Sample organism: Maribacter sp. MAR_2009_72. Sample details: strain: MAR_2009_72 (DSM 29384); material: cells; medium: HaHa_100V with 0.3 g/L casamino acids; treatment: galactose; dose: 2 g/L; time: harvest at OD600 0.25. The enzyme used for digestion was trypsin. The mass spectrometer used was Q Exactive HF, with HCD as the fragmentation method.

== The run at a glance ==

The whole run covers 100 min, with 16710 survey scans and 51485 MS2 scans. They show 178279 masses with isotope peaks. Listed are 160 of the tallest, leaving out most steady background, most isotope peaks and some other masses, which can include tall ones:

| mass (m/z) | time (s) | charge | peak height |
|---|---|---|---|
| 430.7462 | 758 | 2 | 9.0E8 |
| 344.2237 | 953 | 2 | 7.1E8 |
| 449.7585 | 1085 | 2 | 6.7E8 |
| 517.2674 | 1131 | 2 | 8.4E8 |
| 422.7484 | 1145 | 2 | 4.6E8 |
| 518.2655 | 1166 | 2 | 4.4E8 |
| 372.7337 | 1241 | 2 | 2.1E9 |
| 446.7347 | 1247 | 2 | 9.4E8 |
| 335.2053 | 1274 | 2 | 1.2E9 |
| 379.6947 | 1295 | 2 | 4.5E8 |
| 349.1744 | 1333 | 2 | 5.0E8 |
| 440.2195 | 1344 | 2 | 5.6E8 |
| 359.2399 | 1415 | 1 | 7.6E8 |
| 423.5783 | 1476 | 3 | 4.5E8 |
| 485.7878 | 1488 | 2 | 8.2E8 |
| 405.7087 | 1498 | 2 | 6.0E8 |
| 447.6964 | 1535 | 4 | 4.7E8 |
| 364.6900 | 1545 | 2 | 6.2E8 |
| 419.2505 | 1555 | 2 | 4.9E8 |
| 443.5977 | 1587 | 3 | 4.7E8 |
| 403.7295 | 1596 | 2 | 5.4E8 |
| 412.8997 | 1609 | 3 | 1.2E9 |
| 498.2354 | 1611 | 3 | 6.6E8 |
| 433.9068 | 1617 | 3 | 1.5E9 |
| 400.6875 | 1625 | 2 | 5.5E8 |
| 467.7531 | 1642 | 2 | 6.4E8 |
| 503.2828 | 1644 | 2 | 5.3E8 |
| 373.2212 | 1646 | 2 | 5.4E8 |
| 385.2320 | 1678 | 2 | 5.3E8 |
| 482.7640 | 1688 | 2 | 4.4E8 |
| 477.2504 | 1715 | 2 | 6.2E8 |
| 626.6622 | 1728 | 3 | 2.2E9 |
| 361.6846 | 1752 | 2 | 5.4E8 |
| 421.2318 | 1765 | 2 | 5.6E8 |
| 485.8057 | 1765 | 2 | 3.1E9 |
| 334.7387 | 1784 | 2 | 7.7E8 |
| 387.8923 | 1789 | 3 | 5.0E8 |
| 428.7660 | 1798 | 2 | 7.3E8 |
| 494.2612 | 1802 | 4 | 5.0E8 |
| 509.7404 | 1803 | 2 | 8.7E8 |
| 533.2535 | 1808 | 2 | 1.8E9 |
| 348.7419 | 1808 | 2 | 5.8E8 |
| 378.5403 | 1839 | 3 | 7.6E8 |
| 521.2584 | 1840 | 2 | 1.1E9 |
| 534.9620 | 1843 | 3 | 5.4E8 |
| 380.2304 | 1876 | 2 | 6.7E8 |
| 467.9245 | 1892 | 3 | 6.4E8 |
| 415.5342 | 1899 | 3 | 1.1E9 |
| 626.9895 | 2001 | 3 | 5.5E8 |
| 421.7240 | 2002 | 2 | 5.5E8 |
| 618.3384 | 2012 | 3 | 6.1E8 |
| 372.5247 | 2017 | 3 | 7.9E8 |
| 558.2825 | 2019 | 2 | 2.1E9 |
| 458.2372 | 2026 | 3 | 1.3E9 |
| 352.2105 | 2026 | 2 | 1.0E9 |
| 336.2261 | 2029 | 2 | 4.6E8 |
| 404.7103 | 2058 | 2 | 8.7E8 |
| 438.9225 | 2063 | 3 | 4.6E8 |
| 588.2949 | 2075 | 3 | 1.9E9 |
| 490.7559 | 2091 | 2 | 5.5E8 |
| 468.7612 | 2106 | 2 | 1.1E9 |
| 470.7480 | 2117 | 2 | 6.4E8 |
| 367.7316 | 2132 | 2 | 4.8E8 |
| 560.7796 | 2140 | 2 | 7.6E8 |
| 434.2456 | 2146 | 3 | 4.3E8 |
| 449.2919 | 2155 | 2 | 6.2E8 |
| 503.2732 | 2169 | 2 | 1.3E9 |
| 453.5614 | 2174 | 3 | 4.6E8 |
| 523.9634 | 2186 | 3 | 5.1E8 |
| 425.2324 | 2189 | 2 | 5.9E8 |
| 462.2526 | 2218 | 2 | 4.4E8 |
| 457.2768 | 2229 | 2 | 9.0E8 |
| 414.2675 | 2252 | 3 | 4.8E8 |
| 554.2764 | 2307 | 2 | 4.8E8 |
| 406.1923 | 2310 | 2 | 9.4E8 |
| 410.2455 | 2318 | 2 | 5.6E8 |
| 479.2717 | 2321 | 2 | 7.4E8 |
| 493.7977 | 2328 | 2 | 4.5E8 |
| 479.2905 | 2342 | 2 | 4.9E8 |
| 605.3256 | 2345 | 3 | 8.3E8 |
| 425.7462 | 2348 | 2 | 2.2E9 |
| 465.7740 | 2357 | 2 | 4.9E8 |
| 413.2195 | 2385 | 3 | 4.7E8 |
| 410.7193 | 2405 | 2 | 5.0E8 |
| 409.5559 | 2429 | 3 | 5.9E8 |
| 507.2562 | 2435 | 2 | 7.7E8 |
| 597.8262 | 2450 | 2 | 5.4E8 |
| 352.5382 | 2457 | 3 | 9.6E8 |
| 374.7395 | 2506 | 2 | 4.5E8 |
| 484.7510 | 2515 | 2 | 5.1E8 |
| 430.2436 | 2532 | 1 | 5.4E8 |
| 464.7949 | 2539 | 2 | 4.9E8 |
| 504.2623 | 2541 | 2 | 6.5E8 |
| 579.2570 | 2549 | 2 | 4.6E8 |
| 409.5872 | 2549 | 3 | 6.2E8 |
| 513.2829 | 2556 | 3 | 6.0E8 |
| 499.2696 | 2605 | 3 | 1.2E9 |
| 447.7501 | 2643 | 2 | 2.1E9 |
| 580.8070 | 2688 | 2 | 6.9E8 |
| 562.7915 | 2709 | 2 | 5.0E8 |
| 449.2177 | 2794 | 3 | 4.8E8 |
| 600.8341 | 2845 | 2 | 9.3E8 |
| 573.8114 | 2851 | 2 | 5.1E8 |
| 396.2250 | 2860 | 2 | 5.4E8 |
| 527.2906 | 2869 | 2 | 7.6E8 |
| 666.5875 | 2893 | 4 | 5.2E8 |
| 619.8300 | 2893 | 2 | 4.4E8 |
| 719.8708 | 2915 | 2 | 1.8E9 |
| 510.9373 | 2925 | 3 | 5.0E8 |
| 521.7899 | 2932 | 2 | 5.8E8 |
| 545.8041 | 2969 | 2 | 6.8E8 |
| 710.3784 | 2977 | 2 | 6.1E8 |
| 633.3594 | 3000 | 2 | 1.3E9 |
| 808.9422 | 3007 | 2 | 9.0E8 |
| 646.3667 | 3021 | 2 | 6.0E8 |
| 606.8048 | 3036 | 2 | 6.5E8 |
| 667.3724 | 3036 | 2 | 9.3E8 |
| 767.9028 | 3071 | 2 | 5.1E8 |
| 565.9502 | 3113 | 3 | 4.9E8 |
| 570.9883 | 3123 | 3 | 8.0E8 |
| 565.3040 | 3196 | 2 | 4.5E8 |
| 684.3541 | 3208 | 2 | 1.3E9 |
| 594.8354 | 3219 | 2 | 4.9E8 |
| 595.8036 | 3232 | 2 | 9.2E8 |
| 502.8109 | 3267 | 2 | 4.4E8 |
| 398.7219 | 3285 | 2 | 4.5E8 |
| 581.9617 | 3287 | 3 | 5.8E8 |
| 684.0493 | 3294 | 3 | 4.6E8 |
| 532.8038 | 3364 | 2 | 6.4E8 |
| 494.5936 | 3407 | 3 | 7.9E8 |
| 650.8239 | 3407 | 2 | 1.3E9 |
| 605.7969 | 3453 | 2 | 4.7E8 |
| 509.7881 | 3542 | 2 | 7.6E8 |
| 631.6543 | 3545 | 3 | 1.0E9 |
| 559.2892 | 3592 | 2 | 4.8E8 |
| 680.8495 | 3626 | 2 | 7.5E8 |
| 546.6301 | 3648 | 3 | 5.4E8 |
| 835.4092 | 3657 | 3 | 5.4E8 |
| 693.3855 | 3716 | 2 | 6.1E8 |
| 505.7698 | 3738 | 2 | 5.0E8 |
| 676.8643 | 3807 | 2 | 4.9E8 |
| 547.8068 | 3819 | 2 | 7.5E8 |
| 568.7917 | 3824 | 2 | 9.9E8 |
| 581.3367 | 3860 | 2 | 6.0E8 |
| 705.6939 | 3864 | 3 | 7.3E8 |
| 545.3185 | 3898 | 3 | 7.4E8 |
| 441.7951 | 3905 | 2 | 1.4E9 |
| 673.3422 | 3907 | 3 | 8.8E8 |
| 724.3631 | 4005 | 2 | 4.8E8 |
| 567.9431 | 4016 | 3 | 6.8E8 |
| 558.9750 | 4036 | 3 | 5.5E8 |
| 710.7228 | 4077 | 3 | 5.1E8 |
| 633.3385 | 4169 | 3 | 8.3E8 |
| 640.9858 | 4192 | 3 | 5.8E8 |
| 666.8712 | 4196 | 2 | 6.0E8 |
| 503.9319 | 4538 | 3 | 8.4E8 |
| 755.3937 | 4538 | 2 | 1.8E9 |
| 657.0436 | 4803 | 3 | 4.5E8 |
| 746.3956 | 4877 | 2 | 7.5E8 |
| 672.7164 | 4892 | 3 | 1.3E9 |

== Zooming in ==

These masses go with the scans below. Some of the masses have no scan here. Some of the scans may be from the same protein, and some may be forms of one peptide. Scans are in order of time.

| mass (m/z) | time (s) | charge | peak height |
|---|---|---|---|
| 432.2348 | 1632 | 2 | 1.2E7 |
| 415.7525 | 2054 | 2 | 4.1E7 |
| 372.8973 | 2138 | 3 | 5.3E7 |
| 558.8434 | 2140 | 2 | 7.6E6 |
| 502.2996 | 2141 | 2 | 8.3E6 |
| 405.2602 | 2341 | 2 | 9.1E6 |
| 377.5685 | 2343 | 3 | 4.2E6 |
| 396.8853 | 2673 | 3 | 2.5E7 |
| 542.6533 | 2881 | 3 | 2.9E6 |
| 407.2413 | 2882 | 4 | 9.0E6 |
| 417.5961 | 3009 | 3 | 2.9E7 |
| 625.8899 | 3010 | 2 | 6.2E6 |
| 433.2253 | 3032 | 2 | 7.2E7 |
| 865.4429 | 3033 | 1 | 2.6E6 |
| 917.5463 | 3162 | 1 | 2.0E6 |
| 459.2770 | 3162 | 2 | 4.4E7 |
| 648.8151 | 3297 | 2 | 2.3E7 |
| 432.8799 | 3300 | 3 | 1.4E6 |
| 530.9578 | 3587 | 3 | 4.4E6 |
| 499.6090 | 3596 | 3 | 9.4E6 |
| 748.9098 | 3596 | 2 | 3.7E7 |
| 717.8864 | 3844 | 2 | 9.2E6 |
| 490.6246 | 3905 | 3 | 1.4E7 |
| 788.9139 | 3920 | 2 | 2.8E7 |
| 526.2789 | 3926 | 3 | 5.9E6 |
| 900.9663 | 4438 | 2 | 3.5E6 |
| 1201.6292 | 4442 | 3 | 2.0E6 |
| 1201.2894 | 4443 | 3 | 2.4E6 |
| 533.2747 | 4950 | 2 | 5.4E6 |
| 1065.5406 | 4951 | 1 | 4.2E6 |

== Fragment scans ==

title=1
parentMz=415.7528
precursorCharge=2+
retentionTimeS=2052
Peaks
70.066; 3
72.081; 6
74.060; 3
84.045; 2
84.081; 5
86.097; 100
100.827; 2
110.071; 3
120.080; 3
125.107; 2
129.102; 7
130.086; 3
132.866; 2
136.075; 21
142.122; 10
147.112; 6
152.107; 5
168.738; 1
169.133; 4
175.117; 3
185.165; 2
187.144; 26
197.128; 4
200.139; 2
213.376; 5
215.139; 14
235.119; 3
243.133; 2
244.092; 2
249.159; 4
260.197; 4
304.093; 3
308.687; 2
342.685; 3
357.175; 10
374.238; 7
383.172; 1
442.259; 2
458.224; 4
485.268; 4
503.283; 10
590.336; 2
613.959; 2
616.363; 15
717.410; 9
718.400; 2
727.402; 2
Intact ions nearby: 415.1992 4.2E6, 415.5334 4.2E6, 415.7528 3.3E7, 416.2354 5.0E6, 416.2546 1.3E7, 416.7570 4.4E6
Fragment matches: 147.112 [y1], 260.197 [y2], 374.238 [y3], 503.283 [y4], 616.363 [y5], 308.687 [y5^2], 717.410 [y6], 215.139 [b2], 129.102 [y1-H2O], 130.086 [y1-NH3], 485.268 [y4-H2O], 197.128 [b2-H2O], 187.144 [a2], 243.133 [internal IE], 244.092 [internal EN], 357.175 [internal IEN], 458.224 [internal TIEN], 74.060 [Imm-T], 84.045 [Imm-E-H2O], 84.081 [Imm-K-NH3], 86.097 [Imm-L/I]
Potential peptides:
1) LTIENIK: 98%

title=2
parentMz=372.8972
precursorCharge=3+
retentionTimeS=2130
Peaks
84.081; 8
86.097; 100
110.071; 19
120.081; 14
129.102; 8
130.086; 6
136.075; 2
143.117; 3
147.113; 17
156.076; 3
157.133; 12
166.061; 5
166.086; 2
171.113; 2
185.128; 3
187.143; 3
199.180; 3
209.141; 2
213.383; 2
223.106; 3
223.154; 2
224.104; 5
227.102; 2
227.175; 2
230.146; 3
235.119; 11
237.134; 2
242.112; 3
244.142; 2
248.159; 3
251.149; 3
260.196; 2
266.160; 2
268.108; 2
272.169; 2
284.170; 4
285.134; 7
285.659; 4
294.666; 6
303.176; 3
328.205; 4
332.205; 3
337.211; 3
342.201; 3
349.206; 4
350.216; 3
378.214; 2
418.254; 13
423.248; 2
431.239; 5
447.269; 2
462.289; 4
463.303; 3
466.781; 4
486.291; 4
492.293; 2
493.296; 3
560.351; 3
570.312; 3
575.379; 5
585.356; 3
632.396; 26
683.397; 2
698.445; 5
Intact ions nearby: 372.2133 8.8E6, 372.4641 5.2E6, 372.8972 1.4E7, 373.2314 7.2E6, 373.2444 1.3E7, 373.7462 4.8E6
Fragment matches: 147.113 [y1], 486.291 [y4], 585.356 [y5], 698.445 [y6], 418.254 [y7^2], 466.781 [y8^2], 185.128 [b2], 129.102 [y1-H2O], 130.086 [y1-NH3], 493.296 [y9-H2O^2], 157.133 [a2], 223.154 [internal HL-CO], 227.102 [internal PE], 235.119 [internal PH], 251.149 [internal HL], 350.216 [internal HLV], 447.269 [internal PHLV], 463.303 [internal HLVL], 560.351 [internal PHLVL], 84.081 [Imm-K-NH3], 86.097 [Imm-L/I], 110.071 [Imm-H]
Potential peptides:
1) LAPHLVLPEK: 99%

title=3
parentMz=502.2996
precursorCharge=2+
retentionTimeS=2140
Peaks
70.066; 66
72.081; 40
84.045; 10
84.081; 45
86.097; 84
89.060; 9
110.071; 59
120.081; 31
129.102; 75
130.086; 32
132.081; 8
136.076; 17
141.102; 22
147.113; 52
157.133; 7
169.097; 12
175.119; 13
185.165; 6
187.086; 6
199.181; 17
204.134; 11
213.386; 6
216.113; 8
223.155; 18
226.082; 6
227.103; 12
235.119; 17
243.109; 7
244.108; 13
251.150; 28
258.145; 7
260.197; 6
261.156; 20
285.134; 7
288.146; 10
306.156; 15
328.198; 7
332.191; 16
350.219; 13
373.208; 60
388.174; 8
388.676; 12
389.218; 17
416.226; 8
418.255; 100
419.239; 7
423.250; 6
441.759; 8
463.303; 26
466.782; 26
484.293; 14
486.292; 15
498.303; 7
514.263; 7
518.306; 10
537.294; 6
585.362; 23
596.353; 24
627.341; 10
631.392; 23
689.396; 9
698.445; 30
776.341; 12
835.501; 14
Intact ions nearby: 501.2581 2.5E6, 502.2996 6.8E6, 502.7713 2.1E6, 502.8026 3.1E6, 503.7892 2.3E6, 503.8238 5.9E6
Relative to scan 2, this peptide measures about 113.09 Da lighter. The peaks in common include that scan's y1, y4, y5, y6, y7^2 and y8^2.
Fragment matches: 147.113 [y1], 373.208 [y3], 486.292 [y4], 585.362 [y5], 698.445 [y6], 835.501 [y7], 418.255 [y7^2], 466.782 [y8^2], 169.097 [b2], 306.156 [b3], 419.239 [b4], 518.306 [b5], 631.392 [b6], 129.102 [y1-H2O], 130.086 [y1-NH3], 258.145 [y2-H2O], 288.146 [b3-H2O], 141.102 [a2], 223.155 [internal HL-CO], 227.103 [internal PE], 235.119 [internal PH], 251.150 [internal HL], 350.219 [internal HLV], 463.303 [internal HLVL], 70.066 [Imm-P], 72.081 [Imm-V], 84.045 [Imm-E-H2O], 84.081 [Imm-K-NH3], 86.097 [Imm-L/I], 110.071 [Imm-H]
Potential peptides:
1) APHLVLPEK: 99%

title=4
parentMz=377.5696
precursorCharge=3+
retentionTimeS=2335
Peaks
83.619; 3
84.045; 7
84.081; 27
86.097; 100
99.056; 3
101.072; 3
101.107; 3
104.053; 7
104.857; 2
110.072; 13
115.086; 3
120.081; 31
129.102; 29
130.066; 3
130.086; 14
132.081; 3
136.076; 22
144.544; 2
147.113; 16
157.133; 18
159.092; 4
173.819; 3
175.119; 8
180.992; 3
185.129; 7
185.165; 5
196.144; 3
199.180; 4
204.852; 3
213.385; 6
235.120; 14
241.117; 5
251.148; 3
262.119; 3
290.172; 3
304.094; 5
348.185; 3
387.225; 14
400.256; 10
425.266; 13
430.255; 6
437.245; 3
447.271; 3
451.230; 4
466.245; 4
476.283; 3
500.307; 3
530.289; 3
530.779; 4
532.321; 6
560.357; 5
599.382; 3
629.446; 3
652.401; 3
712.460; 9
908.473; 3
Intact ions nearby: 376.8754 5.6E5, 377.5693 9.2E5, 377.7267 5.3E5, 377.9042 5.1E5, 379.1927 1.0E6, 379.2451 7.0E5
Compared with scan 2, the neutral mass is about 14.02 Da heavier. The peaks in common include scan 2's b2 and y1. Shifted by that mass, divided by the ion's charge: that scan's y4 to 500.307, y5 to 599.382, y6 to 712.460, y7^2 to 425.266.
Fragment matches: 147.113 [y1], 290.172 [y2], 387.225 [y3], 500.307 [y4], 599.382 [y5], 712.460 [y6], 425.266 [y7^2], 185.129 [b2], 532.321 [b5], 129.102 [y1-H2O], 130.086 [y1-NH3], 157.133 [a2], 235.120 [internal PH], 241.117 [internal PE(+14.02)], 447.271 [internal PHLV], 560.357 [internal PHLVL], 84.081 [Imm-K-NH3], 86.097 [Imm-L/I], 101.107 [Imm-K], 110.072 [Imm-H]
Potential peptides:
1) LAPHLVLPE(+14.02)K: 90%

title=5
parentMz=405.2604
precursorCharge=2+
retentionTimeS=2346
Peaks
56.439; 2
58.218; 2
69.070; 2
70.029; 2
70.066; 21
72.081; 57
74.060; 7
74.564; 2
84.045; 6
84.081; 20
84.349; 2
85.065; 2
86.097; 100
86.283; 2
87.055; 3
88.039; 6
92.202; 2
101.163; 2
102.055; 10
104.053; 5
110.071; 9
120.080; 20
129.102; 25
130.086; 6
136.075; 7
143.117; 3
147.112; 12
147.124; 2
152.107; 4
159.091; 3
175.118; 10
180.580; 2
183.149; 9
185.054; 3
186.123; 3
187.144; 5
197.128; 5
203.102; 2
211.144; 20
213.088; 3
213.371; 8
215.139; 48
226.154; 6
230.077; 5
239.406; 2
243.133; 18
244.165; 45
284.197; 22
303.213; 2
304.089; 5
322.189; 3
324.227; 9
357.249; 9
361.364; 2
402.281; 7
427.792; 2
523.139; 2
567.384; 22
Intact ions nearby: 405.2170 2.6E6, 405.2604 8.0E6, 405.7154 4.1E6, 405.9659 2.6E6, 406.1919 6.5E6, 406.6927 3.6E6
Fragment matches: 147.112 [y1], 244.165 [y2], 357.249 [y3], 567.384 [y5], 284.197 [y5^2], 243.133 [b2], 129.102 [y1-H2O], 130.086 [y1-NH3], 226.154 [y2-H2O], 215.139 [a2], 183.149 [internal PL-CO], 211.144 [internal PL], 324.227 [internal PLL], 70.066 [Imm-P], 84.045 [Imm-E-H2O], 84.081 [Imm-K-NH3], 86.097 [Imm-L/I], 102.055 [Imm-E]
Potential peptides:
1) LEPLLPK: 75%

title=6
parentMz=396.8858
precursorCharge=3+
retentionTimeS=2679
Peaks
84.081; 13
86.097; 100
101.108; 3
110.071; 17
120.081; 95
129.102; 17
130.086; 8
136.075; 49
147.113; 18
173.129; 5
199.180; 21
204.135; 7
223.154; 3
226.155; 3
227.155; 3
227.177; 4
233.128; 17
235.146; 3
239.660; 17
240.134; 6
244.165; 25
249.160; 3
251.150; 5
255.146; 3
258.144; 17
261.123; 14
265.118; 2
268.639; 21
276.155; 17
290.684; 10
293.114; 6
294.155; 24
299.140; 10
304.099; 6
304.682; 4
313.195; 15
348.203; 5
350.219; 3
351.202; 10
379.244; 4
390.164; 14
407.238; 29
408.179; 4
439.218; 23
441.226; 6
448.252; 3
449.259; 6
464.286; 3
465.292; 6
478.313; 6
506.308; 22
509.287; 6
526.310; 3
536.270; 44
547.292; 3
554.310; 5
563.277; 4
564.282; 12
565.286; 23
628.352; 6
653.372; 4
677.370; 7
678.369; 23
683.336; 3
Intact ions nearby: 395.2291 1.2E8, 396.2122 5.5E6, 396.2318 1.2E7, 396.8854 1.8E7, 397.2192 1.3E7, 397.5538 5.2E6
Fragment matches: 147.113 [y1], 276.155 [y2], 439.218 [y3], 536.270 [y4], 268.639 [y4^2], 683.336 [y5], 448.252 [y7^2], 294.155 [b3], 407.238 [b4], 506.308 [b5], 653.372 [b6], 130.086 [y1-NH3], 258.144 [y2-H2O], 129.102 [a2], 379.244 [a4], 478.313 [a5], 223.154 [internal HL-CO], 233.128 [internal PY-CO], 251.150 [internal HL], 261.123 [internal PY], 265.118 [internal YE-CO], 293.114 [internal YE], 350.219 [internal VHL], 390.164 [internal PYE], 84.081 [Imm-K-NH3], 86.097 [Imm-L/I], 101.108 [Imm-K], 110.071 [Imm-H], 120.081 [Imm-F], 136.075 [Imm-Y]
Potential peptides:
1) GVHLVFPYEK: 99%

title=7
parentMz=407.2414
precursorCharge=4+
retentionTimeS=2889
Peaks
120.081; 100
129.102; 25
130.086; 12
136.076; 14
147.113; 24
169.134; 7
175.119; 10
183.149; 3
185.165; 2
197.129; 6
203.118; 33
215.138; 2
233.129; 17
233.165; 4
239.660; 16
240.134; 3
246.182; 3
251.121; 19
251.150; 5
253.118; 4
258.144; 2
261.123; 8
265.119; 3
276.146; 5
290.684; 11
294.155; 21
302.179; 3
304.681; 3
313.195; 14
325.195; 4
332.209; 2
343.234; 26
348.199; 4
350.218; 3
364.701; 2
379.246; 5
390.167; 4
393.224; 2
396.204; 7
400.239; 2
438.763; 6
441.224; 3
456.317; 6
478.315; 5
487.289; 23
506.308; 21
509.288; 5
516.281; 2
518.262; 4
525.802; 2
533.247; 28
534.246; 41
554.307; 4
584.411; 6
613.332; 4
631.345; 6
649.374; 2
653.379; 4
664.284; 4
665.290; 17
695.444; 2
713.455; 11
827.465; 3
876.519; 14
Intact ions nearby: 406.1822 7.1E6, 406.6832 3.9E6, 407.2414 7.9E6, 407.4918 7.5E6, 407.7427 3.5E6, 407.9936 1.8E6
Relative to scan 6, the neutral mass is about 437.30 Da heavier. The peaks in common include scan 6's b3, b5, b6 and y1. Moved by the same mass, divided by the ion's charge: that scan's y2 to 713.455 (y6 here), y3 to 876.519 (y7 here), y4^2 to 487.289 (y8^2 here).
Fragment matches: 147.113 [y1], 246.182 [y2], 343.234 [y3], 456.317 [y4], 584.411 [y5], 713.455 [y6], 876.519 [y7], 438.763 [y7^2], 487.289 [y8^2], 325.195 [y8^3], 294.155 [b3], 506.308 [b5], 653.379 [b6], 130.086 [y1-NH3], 695.444 [y6-H2O], 276.146 [b3-H2O], 129.102 [a2], 478.315 [a5], 169.134 [internal PV-CO], 197.129 [internal PV], 233.129 [internal PY-CO], 240.134 [internal EK-H2O], 251.150 [internal HL], 258.144 [internal EK], 261.123 [internal PY], 350.218 [internal VHL], 390.167 [internal PYE], 518.262 [internal PYEK], 631.345 [internal PYEKL], 120.081 [Imm-F], 136.076 [Imm-Y]
Potential peptides:
1) GVHLVFPYEKLPVK: 99%

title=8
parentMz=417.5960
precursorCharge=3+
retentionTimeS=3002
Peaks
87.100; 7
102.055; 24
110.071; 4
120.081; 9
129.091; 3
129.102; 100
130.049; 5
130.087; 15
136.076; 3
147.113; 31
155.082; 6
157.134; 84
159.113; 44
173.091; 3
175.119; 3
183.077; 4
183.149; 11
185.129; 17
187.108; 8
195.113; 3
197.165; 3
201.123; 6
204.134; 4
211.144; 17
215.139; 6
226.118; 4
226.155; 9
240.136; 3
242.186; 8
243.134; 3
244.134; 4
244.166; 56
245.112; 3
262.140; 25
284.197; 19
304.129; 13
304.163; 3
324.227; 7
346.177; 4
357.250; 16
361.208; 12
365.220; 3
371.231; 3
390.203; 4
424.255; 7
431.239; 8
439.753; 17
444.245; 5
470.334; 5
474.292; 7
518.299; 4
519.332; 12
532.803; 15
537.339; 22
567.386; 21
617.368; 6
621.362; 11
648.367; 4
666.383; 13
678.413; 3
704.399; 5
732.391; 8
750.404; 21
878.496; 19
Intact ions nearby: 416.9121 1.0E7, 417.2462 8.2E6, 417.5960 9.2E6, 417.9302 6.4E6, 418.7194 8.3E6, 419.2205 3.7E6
Fragment matches: 147.113 [y1], 244.166 [y2], 357.250 [y3], 470.334 [y4], 567.386 [y5], 284.197 [y5^2], 129.102 [y1-H2O], 130.087 [y1-NH3], 226.155 [y2-H2O], 678.413 [y6-H2O], 183.077 [b2-H2O], 424.255 [b4-H2O], 537.339 [b5-H2O], 666.383 [b6-H2O], 102.055 [a1], 173.091 [a2], 324.227 [internal PLL]
Potential peptides:
1) EALKLEPLLPK: 98%
Probable co-eluting peptide: ALSVKEFLVDK (3+), giving 185.129 [b2], 262.140 [y2], 361.208 [y3], 371.231 [b4], 474.292 [y4], 621.362 [y5], 750.404 [y6], 878.496 [y7]

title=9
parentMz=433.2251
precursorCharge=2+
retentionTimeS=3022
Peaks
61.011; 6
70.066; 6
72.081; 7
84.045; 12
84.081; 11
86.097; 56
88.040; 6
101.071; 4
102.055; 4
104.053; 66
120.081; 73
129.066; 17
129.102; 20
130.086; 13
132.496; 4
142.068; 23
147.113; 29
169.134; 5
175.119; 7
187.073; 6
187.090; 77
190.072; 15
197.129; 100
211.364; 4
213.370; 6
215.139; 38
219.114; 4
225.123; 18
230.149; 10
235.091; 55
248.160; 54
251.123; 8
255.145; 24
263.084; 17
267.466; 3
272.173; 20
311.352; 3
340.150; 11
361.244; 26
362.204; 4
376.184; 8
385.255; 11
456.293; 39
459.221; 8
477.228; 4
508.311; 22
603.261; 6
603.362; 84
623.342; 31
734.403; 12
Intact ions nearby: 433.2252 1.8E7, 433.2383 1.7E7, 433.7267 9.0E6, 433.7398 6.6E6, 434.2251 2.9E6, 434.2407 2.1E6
Fragment matches: 175.119 [y1], 272.173 [y2], 385.255 [y3], 456.293 [y4], 603.362 [y5], 734.403 [y6], 255.145 [y2-NH3], 235.091 [a2], 219.114 [internal FA], 70.066 [Imm-P], 86.097 [Imm-L/I], 104.053 [Imm-M], 120.081 [Imm-F]
Potential peptides:
1) MMFAIPR: 99%

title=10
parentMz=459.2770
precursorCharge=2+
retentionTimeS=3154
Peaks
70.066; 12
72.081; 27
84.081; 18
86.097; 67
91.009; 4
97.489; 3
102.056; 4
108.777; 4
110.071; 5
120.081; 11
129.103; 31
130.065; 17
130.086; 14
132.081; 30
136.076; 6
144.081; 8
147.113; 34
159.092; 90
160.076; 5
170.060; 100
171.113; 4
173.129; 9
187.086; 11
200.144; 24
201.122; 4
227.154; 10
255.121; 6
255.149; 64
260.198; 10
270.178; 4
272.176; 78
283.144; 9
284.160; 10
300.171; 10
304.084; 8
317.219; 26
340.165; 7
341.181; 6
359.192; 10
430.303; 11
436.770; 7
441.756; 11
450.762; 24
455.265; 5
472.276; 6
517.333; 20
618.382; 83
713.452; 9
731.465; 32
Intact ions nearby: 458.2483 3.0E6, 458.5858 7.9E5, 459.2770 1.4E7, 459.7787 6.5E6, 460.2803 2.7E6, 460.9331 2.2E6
Fragment matches: 147.113 [y1], 260.198 [y2], 317.219 [y3], 430.303 [y4], 517.333 [y5], 618.382 [y6], 731.465 [y7], 300.171 [b2], 129.103 [y1-H2O], 130.086 [y1-NH3], 713.452 [y7-H2O], 272.176 [a2], 450.762 [precursor-NH3^2], 171.113 [internal IG], 173.129 [internal SI-CO], 201.122 [internal SI], 359.192 [internal TSIG], 84.081 [Imm-K-NH3], 86.097 [Imm-L/I], 159.092 [Imm-W]
Potential peptides:
1) WLTSIGLK: 99%

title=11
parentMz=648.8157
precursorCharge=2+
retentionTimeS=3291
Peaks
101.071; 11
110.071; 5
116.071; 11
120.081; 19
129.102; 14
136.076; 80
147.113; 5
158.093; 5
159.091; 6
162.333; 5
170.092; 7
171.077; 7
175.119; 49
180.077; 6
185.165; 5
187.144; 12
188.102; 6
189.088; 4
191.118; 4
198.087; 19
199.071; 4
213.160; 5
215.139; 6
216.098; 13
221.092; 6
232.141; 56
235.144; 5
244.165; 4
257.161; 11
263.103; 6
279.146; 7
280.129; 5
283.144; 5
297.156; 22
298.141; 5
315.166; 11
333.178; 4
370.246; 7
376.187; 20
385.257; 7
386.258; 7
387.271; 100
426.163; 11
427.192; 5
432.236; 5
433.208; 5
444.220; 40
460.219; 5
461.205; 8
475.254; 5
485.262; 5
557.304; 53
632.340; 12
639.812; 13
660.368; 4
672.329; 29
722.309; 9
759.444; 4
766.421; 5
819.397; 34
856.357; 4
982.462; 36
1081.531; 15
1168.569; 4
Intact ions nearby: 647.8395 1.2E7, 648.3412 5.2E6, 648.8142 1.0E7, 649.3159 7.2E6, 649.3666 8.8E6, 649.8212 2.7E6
Fragment matches: 175.119 [y1], 232.141 [y2], 444.220 [y4], 557.304 [y5], 672.329 [y6], 819.397 [y7], 982.462 [y8], 1081.531 [y9], 1168.569 [y10], 216.098 [b2], 315.166 [b3], 158.093 [y1-NH3], 427.192 [y4-NH3], 198.087 [b2-H2O], 199.071 [b2-NH3], 297.156 [b3-H2O], 298.141 [b3-NH3], 460.219 [b4-H2O], 461.205 [b4-NH3], 722.309 [b6-H2O], 101.071 [a1], 188.102 [a2], 639.812 [precursor-H2O^2], 263.103 [internal FD], 376.187 [internal FDI], 426.163 [internal YFD], 120.081 [Imm-F], 136.076 [Imm-Y]
Potential peptides:
1) QSVYFDIPDGR: 99%

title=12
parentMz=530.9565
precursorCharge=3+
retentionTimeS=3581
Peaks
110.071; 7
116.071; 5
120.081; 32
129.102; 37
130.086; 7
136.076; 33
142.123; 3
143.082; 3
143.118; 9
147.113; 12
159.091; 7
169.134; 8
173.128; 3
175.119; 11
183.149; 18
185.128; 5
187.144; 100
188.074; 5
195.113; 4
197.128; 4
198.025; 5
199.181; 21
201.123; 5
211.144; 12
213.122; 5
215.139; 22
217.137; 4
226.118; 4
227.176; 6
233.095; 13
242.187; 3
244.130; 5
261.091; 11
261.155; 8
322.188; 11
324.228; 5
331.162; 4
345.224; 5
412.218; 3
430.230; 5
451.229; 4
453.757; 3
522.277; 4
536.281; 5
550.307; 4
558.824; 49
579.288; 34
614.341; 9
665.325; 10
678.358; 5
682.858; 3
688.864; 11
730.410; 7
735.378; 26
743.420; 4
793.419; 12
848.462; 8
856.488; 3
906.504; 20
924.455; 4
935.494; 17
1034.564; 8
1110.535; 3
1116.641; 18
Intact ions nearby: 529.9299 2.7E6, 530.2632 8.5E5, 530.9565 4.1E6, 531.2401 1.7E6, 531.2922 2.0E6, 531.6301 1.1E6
Fragment matches: 147.113 [y1], 261.155 [y2], 195.113 [y3^2], 536.281 [y4], 665.325 [y5], 793.419 [y6], 906.504 [y7], 453.757 [y7^2], 1116.641 [y9], 558.824 [y9^2], 688.864 [y11^2], 215.139 [b2], 129.102 [y1-H2O], 130.086 [y1-NH3], 244.130 [y2-NH3], 550.307 [y9-NH3^2], 614.341 [y10-H2O^2], 197.128 [b2-H2O], 187.144 [a2], 183.149 [internal PI-CO], 211.144 [internal PI], 233.095 [internal ME-CO], 242.187 [internal LK], 261.091 [internal ME], 324.228 [internal PIL], 120.081 [Imm-F]
Potential peptides:
1) TLMEPILKEFQNK: 99%
Probable co-eluting peptide: LLSDKVSIGVGAEFR (3+), giving 175.119 [y1], 227.176 [b2], 322.188 [y2], 451.229 [y3], 579.288 [y5], 678.358 [y6], 735.378 [y7], 848.462 [y8], 935.494 [y9], 1034.564 [y10]

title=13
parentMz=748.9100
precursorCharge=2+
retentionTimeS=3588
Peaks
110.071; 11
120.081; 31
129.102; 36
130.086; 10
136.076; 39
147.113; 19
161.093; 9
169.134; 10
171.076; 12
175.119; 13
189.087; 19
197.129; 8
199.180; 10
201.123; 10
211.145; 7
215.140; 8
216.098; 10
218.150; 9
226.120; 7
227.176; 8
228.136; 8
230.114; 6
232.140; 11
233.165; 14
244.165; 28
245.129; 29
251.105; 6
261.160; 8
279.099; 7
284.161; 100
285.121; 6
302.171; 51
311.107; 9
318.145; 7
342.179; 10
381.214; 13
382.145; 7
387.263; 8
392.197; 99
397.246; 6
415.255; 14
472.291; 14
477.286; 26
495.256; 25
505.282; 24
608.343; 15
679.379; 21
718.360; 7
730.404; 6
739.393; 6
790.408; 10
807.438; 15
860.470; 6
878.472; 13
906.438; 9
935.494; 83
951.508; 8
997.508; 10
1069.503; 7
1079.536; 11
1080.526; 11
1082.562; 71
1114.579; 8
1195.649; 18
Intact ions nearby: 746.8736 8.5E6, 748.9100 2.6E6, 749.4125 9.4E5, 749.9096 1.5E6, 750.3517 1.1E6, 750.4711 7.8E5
Fragment matches: 147.113 [y1], 218.150 [y2], 381.214 [y3], 495.256 [y4], 608.343 [y5], 679.379 [y6], 807.438 [y7], 878.472 [y8], 935.494 [y9], 1082.562 [y10], 1195.649 [y11], 189.087 [b2], 302.171 [b3], 415.255 [b4], 129.102 [y1-H2O], 130.086 [y1-NH3], 201.123 [y2-NH3], 790.408 [y7-NH3], 171.076 [b2-H2O], 284.161 [b3-H2O], 397.246 [b4-H2O], 161.093 [a2], 387.263 [a4], 199.180 [internal LL-CO], 227.176 [internal LL], 228.136 [internal LN], 233.165 [internal LF-CO], 261.160 [internal LF], 120.081 [Imm-F], 136.076 [Imm-Y]
Potential peptides:
1) TSLLFGAQALNYAK: 99%

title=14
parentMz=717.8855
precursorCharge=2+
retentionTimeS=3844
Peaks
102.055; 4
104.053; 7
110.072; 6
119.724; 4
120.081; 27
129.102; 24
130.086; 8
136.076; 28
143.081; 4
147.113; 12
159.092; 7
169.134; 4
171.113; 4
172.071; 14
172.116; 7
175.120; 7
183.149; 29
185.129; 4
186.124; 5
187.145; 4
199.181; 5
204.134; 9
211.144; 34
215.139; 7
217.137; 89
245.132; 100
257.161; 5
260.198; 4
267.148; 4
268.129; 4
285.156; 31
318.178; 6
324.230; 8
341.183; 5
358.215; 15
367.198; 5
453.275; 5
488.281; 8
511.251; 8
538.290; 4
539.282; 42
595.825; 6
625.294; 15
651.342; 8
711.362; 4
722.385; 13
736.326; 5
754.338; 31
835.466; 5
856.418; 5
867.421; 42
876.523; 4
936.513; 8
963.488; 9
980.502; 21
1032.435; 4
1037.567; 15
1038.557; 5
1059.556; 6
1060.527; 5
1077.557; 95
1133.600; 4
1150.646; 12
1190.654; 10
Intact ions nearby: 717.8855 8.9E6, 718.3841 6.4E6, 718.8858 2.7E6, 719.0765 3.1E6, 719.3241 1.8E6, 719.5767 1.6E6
Fragment matches: 147.113 [y1], 204.134 [y2], 367.198 [y3], 511.251 [y5], 625.294 [y6], 754.338 [y7], 867.421 [y8], 980.502 [y9], 1077.557 [y10], 539.282 [y10^2], 595.825 [y11^2], 245.132 [b2], 358.215 [b3], 129.102 [y1-H2O], 130.086 [y1-NH3], 186.124 [y2-H2O], 736.326 [y7-H2O], 1059.556 [y10-H2O], 1060.527 [y10-NH3], 217.137 [a2], 183.149 [internal LP-CO], 211.144 [internal LP], 324.230 [internal LLP], 102.055 [Imm-E], 104.053 [Imm-M], 136.076 [Imm-Y]
Potential peptides:
1) MLLPLIENGSYGK: 99%
Probable co-eluting peptide: NGLLTTIAYGLNGK (2+), giving 172.071 [b2], 285.156 [b3], 318.178 [y3], 488.281 [y5], 651.342 [y6], 722.385 [y7], 835.466 [y8], 936.513 [y9], 1037.567 [y10], 1150.646 [y11]

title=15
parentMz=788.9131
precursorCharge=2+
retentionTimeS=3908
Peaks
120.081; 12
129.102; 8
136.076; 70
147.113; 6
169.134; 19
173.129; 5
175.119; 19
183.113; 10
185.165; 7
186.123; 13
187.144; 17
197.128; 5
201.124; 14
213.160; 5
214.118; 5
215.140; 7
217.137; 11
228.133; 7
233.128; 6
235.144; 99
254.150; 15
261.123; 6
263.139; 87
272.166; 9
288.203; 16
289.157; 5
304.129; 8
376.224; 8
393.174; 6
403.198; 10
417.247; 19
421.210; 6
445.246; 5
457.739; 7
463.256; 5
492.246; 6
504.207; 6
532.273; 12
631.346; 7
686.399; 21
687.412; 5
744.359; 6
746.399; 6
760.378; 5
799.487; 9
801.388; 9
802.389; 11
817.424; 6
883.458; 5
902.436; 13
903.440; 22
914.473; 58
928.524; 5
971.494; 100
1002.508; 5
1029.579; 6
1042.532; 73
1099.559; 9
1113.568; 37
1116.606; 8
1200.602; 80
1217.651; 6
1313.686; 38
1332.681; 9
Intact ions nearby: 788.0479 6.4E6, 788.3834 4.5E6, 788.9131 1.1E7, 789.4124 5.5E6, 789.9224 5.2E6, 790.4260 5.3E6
Fragment matches: 175.119 [y1], 288.203 [y2], 417.247 [y3], 532.273 [y4], 631.346 [y5], 817.424 [y6], 914.473 [y7], 457.739 [y7^2], 971.494 [y8], 1042.532 [y9], 1113.568 [y10], 1200.602 [y11], 1313.686 [y12], 263.139 [b2], 376.224 [b3], 463.256 [b4], 445.246 [b4-H2O], 235.144 [a2], 173.129 [internal IS-CO], 183.113 [internal IS-H2O], 185.165 [internal VI-CO], 201.124 [internal IS], 213.160 [internal VI], 136.076 [Imm-Y]
Potential peptides:
1) YVISAAGPWVDELR at M+1: 99%

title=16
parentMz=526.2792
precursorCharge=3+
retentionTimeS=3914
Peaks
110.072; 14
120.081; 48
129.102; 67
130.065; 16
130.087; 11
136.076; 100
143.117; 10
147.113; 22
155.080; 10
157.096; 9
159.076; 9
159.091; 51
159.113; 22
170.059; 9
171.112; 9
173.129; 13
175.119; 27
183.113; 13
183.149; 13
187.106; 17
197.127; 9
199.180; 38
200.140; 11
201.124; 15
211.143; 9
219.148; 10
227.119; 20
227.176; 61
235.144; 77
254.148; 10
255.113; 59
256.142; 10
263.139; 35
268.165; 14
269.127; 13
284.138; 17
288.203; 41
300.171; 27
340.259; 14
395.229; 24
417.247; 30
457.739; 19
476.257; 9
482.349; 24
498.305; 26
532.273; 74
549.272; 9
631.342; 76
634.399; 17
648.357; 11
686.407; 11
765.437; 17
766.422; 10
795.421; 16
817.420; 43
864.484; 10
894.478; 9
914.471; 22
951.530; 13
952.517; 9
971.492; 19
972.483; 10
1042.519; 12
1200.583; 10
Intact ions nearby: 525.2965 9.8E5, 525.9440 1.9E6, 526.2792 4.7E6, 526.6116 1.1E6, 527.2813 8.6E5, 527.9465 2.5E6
Fragment matches: 175.119 [y1], 288.203 [y2], 417.247 [y3], 532.273 [y4], 631.342 [y5], 817.420 [y6], 914.471 [y7], 457.739 [y7^2], 971.492 [y8], 263.139 [b2], 235.144 [a2], 155.080 [internal GP], 159.076 [internal SA], 173.129 [internal IS-CO], 183.113 [internal IS-H2O], 201.124 [internal IS], 256.142 [internal PW-CO], 284.138 [internal PW], 136.076 [Imm-Y], 159.091 [Imm-W]
Potential peptides:
1) YVISAAGPWVDELR at M+1: 99%

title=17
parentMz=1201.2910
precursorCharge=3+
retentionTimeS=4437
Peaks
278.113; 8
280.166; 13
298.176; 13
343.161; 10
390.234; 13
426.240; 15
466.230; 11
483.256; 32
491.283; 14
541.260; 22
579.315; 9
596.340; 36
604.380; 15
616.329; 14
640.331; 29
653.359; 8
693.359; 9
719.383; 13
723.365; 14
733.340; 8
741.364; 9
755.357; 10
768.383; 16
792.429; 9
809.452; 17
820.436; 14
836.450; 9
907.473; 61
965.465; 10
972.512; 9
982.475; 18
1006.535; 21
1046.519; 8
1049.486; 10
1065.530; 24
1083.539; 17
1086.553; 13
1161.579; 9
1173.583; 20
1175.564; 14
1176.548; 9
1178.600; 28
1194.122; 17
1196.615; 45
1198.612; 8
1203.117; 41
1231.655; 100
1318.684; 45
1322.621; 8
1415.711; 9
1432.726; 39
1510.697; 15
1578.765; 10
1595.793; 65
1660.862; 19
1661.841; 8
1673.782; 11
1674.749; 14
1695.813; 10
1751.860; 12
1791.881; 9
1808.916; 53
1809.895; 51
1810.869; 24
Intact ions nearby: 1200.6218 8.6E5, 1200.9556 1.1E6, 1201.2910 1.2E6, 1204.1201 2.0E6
Fragment matches: 390.234 [y4], 491.283 [y5], 719.383 [y7], 820.436 [y8], 907.473 [y9], 1006.535 [y10], 1231.655 [y12], 616.329 [y12^2], 1318.684 [y13], 1432.726 [y14], 1595.793 [y15], 1751.860 [y17], 1808.916 [y18], 343.161 [b3], 640.331 [b6], 768.383 [b7], 982.475 [b9], 1083.539 [b10], 1196.615 [b11], 1415.711 [y14-NH3], 1578.765 [y15-NH3], 1791.881 [y18-NH3], 1194.122 [y24-NH3^2], 965.465 [b9-NH3], 1065.530 [b10-H2O], 1178.600 [b11-H2O], 1660.862 [b16-H2O], 1661.841 [b16-NH3], 278.113 [internal YN], 280.166 [internal PSL-H2O], 298.176 [internal PSL], 483.256 [internal PVTAN], 541.260 [internal PSLQD], 596.340 [internal PVTANI]
Potential peptides:
1) INDPSLQDVTIPVTANIGGVYNSPQVSTDLTSGVK at M+2: 75%
2) INDPSLQDVTIPVTAN(+0.98)IGGVYNSPQVSTDLTSGVK at M+1: 25%

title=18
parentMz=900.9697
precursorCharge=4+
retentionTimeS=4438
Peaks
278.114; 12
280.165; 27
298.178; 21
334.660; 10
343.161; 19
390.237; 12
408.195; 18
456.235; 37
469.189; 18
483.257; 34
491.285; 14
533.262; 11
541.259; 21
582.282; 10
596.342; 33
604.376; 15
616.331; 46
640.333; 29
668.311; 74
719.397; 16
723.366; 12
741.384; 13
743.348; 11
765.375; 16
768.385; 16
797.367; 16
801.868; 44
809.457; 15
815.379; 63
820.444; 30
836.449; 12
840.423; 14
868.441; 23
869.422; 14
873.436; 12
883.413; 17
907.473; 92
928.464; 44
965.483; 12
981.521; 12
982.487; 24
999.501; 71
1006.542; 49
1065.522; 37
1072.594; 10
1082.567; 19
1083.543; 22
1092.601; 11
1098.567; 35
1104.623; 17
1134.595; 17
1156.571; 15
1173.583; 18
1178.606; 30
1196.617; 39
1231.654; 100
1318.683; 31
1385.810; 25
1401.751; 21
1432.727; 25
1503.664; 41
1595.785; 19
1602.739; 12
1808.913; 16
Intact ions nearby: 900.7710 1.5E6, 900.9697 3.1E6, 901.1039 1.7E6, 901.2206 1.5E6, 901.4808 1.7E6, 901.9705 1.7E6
Fragment matches: 390.237 [y4], 491.285 [y5], 604.376 [y6], 719.397 [y7], 820.444 [y8], 907.473 [y9], 1006.542 [y10], 1134.595 [y11], 1231.654 [y12], 616.331 [y12^2], 1318.683 [y13], 1432.727 [y14], 1595.785 [y15], 1808.913 [y18], 343.161 [b3], 640.333 [b6], 768.385 [b7], 883.413 [b8], 982.487 [b9], 1083.543 [b10], 1196.617 [b11], 1065.522 [b10-H2O], 1178.606 [b11-H2O], 278.114 [internal YN], 280.165 [internal PSL-H2O], 298.178 [internal PSL], 483.257 [internal PVTAN], 541.259 [internal PSLQD], 596.342 [internal PVTANI]
Potential peptides:
1) INDPSLQDVTIPVTANIGGVYNSPQVSTDLTSGVK at M+1: 90%
2) INDPSLQDVTIPVTAN(+0.98)IGGVYNSPQVSTDLTSGVK: 5%

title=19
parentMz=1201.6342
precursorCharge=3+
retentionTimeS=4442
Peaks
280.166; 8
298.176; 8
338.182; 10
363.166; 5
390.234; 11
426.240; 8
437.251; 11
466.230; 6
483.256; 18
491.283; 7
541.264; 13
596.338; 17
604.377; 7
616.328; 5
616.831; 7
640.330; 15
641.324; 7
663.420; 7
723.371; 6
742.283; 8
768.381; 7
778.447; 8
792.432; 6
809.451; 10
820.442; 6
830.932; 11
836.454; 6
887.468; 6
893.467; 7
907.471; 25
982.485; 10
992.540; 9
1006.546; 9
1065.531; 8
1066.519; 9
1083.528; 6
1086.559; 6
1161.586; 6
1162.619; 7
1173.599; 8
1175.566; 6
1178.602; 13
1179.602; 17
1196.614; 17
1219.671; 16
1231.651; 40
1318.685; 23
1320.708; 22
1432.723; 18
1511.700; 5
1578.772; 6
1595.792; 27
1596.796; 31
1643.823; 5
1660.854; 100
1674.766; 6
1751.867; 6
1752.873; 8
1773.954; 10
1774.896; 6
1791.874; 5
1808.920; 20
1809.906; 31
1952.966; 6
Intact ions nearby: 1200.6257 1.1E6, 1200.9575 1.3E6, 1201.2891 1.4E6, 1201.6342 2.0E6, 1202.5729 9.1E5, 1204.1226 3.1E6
Fragment matches: 390.234 [y4], 491.283 [y5], 820.442 [y8], 907.471 [y9], 1006.546 [y10], 1231.651 [y12], 616.328 [y12^2], 1318.685 [y13], 1432.723 [y14], 1595.792 [y15], 1751.867 [y17], 1808.920 [y18], 640.330 [b6], 768.381 [b7], 982.485 [b9], 1083.528 [b10], 1196.614 [b11], 1578.772 [y15-NH3], 1791.874 [y18-NH3], 1065.531 [b10-H2O], 1066.519 [b10-NH3], 1178.602 [b11-H2O], 1179.602 [b11-NH3], 1660.854 [b16-H2O], 1773.954 [b17-H2O], 1774.896 [b17-NH3], 280.166 [internal PSL-H2O], 298.176 [internal PSL], 483.256 [internal PVTAN], 541.264 [internal PSLQD], 596.338 [internal PVTANI], 616.831 [y12^2 13C], 1596.796 [y15 13C], 1752.873 [y17 13C]
Potential peptides:
1) INDPSLQDVTIPVTANIGGVYNSPQVSTDLTSGVK at M+3: 85%

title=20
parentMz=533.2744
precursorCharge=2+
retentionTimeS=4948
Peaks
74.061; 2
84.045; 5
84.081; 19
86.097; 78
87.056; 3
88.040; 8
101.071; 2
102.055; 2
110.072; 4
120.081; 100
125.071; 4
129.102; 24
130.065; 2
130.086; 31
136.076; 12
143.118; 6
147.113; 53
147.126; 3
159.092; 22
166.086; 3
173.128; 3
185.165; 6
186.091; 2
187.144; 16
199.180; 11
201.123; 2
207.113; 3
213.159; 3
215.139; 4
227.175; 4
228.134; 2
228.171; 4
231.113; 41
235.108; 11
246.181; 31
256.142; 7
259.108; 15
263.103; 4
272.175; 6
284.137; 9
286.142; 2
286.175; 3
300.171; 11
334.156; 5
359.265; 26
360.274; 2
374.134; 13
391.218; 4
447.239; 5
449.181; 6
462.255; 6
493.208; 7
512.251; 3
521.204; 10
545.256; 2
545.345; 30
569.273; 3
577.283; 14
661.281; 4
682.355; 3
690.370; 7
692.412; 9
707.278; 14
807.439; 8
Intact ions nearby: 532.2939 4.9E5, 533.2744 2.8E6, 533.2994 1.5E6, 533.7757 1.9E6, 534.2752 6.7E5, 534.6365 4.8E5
Fragment matches: 147.113 [y1], 246.181 [y2], 359.265 [y3], 545.345 [y4], 692.412 [y5], 807.439 [y6], 259.108 [b2], 374.134 [b3], 521.204 [b4], 707.278 [b5], 129.102 [y1-H2O], 130.086 [y1-NH3], 228.171 [y2-H2O], 84.045 [a1], 231.113 [a2], 493.208 [a4], 185.165 [internal LV-CO], 213.159 [internal LV], 235.108 [internal FD-CO], 263.103 [internal FD], 272.175 [internal WL-CO], 300.171 [internal WL], 334.156 [internal FW], 447.239 [internal FWL], 449.181 [internal DFW], 84.081 [Imm-K-NH3], 86.097 [Imm-L/I], 88.040 [Imm-D], 101.071 [Imm-Q], 120.081 [Imm-F], 159.092 [Imm-W]
Potential peptides:
1) (-17.03)-QFDFWLVK: 99%

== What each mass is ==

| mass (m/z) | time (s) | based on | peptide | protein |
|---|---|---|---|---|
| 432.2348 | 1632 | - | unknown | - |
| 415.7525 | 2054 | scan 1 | LTIENIK | Glycerol-3-phosphate dehydrogenase (A0ABY0UYP6) |
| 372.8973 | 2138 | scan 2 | LAPHLVLPEK | Glycerol-3-phosphate dehydrogenase (A0ABY0UYP6) |
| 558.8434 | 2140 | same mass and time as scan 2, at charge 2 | LAPHLVLPEK | Glycerol-3-phosphate dehydrogenase (A0ABY0UYP6) |
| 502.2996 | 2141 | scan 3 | APHLVLPEK | Glycerol-3-phosphate dehydrogenase (A0ABY0UYP6) |
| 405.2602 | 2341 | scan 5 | LEPLLPK (uncertain) | Glycerol-3-phosphate dehydrogenase (A0ABY0UYP6), if the peptide is right |
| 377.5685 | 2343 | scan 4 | LAPHLVLPE(+14.02)K | Glycerol-3-phosphate dehydrogenase (A0ABY0UYP6) |
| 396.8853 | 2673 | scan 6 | GVHLVFPYEK | Glycerol-3-phosphate dehydrogenase (A0ABY0UYP6) |
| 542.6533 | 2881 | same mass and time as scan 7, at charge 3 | GVHLVFPYEKLPVK | Glycerol-3-phosphate dehydrogenase (A0ABY0UYP6) |
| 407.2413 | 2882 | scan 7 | GVHLVFPYEKLPVK | Glycerol-3-phosphate dehydrogenase (A0ABY0UYP6) |
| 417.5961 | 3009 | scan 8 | EALKLEPLLPK | a variant or close relative of Glycerol-3-phosphate dehydrogenase (A0ABY0UYP6) |
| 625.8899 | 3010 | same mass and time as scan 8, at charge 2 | EALKLEPLLPK | a variant or close relative of Glycerol-3-phosphate dehydrogenase (A0ABY0UYP6) |
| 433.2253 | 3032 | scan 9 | MMFAIPR | Glycerol-3-phosphate dehydrogenase (A0ABY0UYP6) |
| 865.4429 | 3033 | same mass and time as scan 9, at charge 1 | MMFAIPR | Glycerol-3-phosphate dehydrogenase (A0ABY0UYP6) |
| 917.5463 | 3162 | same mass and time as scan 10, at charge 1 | WLTSIGLK | Glycerol-3-phosphate dehydrogenase (A0ABY0UYP6) |
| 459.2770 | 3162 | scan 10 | WLTSIGLK | Glycerol-3-phosphate dehydrogenase (A0ABY0UYP6) |
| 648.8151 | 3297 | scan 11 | QSVYFDIPDGR | Glycerol-3-phosphate dehydrogenase (A0ABY0UYP6) |
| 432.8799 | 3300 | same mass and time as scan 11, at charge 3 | QSVYFDIPDGR | Glycerol-3-phosphate dehydrogenase (A0ABY0UYP6) |
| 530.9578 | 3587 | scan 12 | TLMEPILKEFQNK | Glycerol-3-phosphate dehydrogenase (A0ABY0UYP6) |
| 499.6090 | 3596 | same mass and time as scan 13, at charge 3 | TSLLFGAQALNYAK | Glycerol-3-phosphate dehydrogenase (A0ABY0UYP6) |
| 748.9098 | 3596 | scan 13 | TSLLFGAQALNYAK | Glycerol-3-phosphate dehydrogenase (A0ABY0UYP6) |
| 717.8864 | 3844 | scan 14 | MLLPLIENGSYGK | Glycerol-3-phosphate dehydrogenase (A0ABY0UYP6) |
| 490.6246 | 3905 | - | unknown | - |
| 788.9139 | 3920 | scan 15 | YVISAAGPWVDELR at M+1 | Glycerol-3-phosphate dehydrogenase (A0ABY0UYP6) |
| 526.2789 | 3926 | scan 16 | YVISAAGPWVDELR at M+1 | Glycerol-3-phosphate dehydrogenase (A0ABY0UYP6) |
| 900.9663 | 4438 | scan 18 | INDPSLQDVTIPVTANIGGVYNSPQVSTDLTSGVK at M+1 | - |
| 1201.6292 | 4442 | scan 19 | INDPSLQDVTIPVTANIGGVYNSPQVSTDLTSGVK at M+3 | - |
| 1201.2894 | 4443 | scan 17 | INDPSLQDVTIPVTANIGGVYNSPQVSTDLTSGVK at M+2 (uncertain) | - |
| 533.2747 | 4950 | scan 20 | (-17.03)-QFDFWLVK | Glycerol-3-phosphate dehydrogenase (A0ABY0UYP6) |
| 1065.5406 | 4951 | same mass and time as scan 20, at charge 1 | (-17.03)-QFDFWLVK | Glycerol-3-phosphate dehydrogenase (A0ABY0UYP6) |

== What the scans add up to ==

- Scans 1, 2, 3, 4, 6, 7, 8, 9, 10, 11, 12, 13, 14, 15, 16 and 20: 14 peptides of Glycerol-3-phosphate dehydrogenase (SAMN05192545_3631, A0ABY0UYP6, Maribacter dokdonensis) or of its close relatives. Scan 5 may belong here too.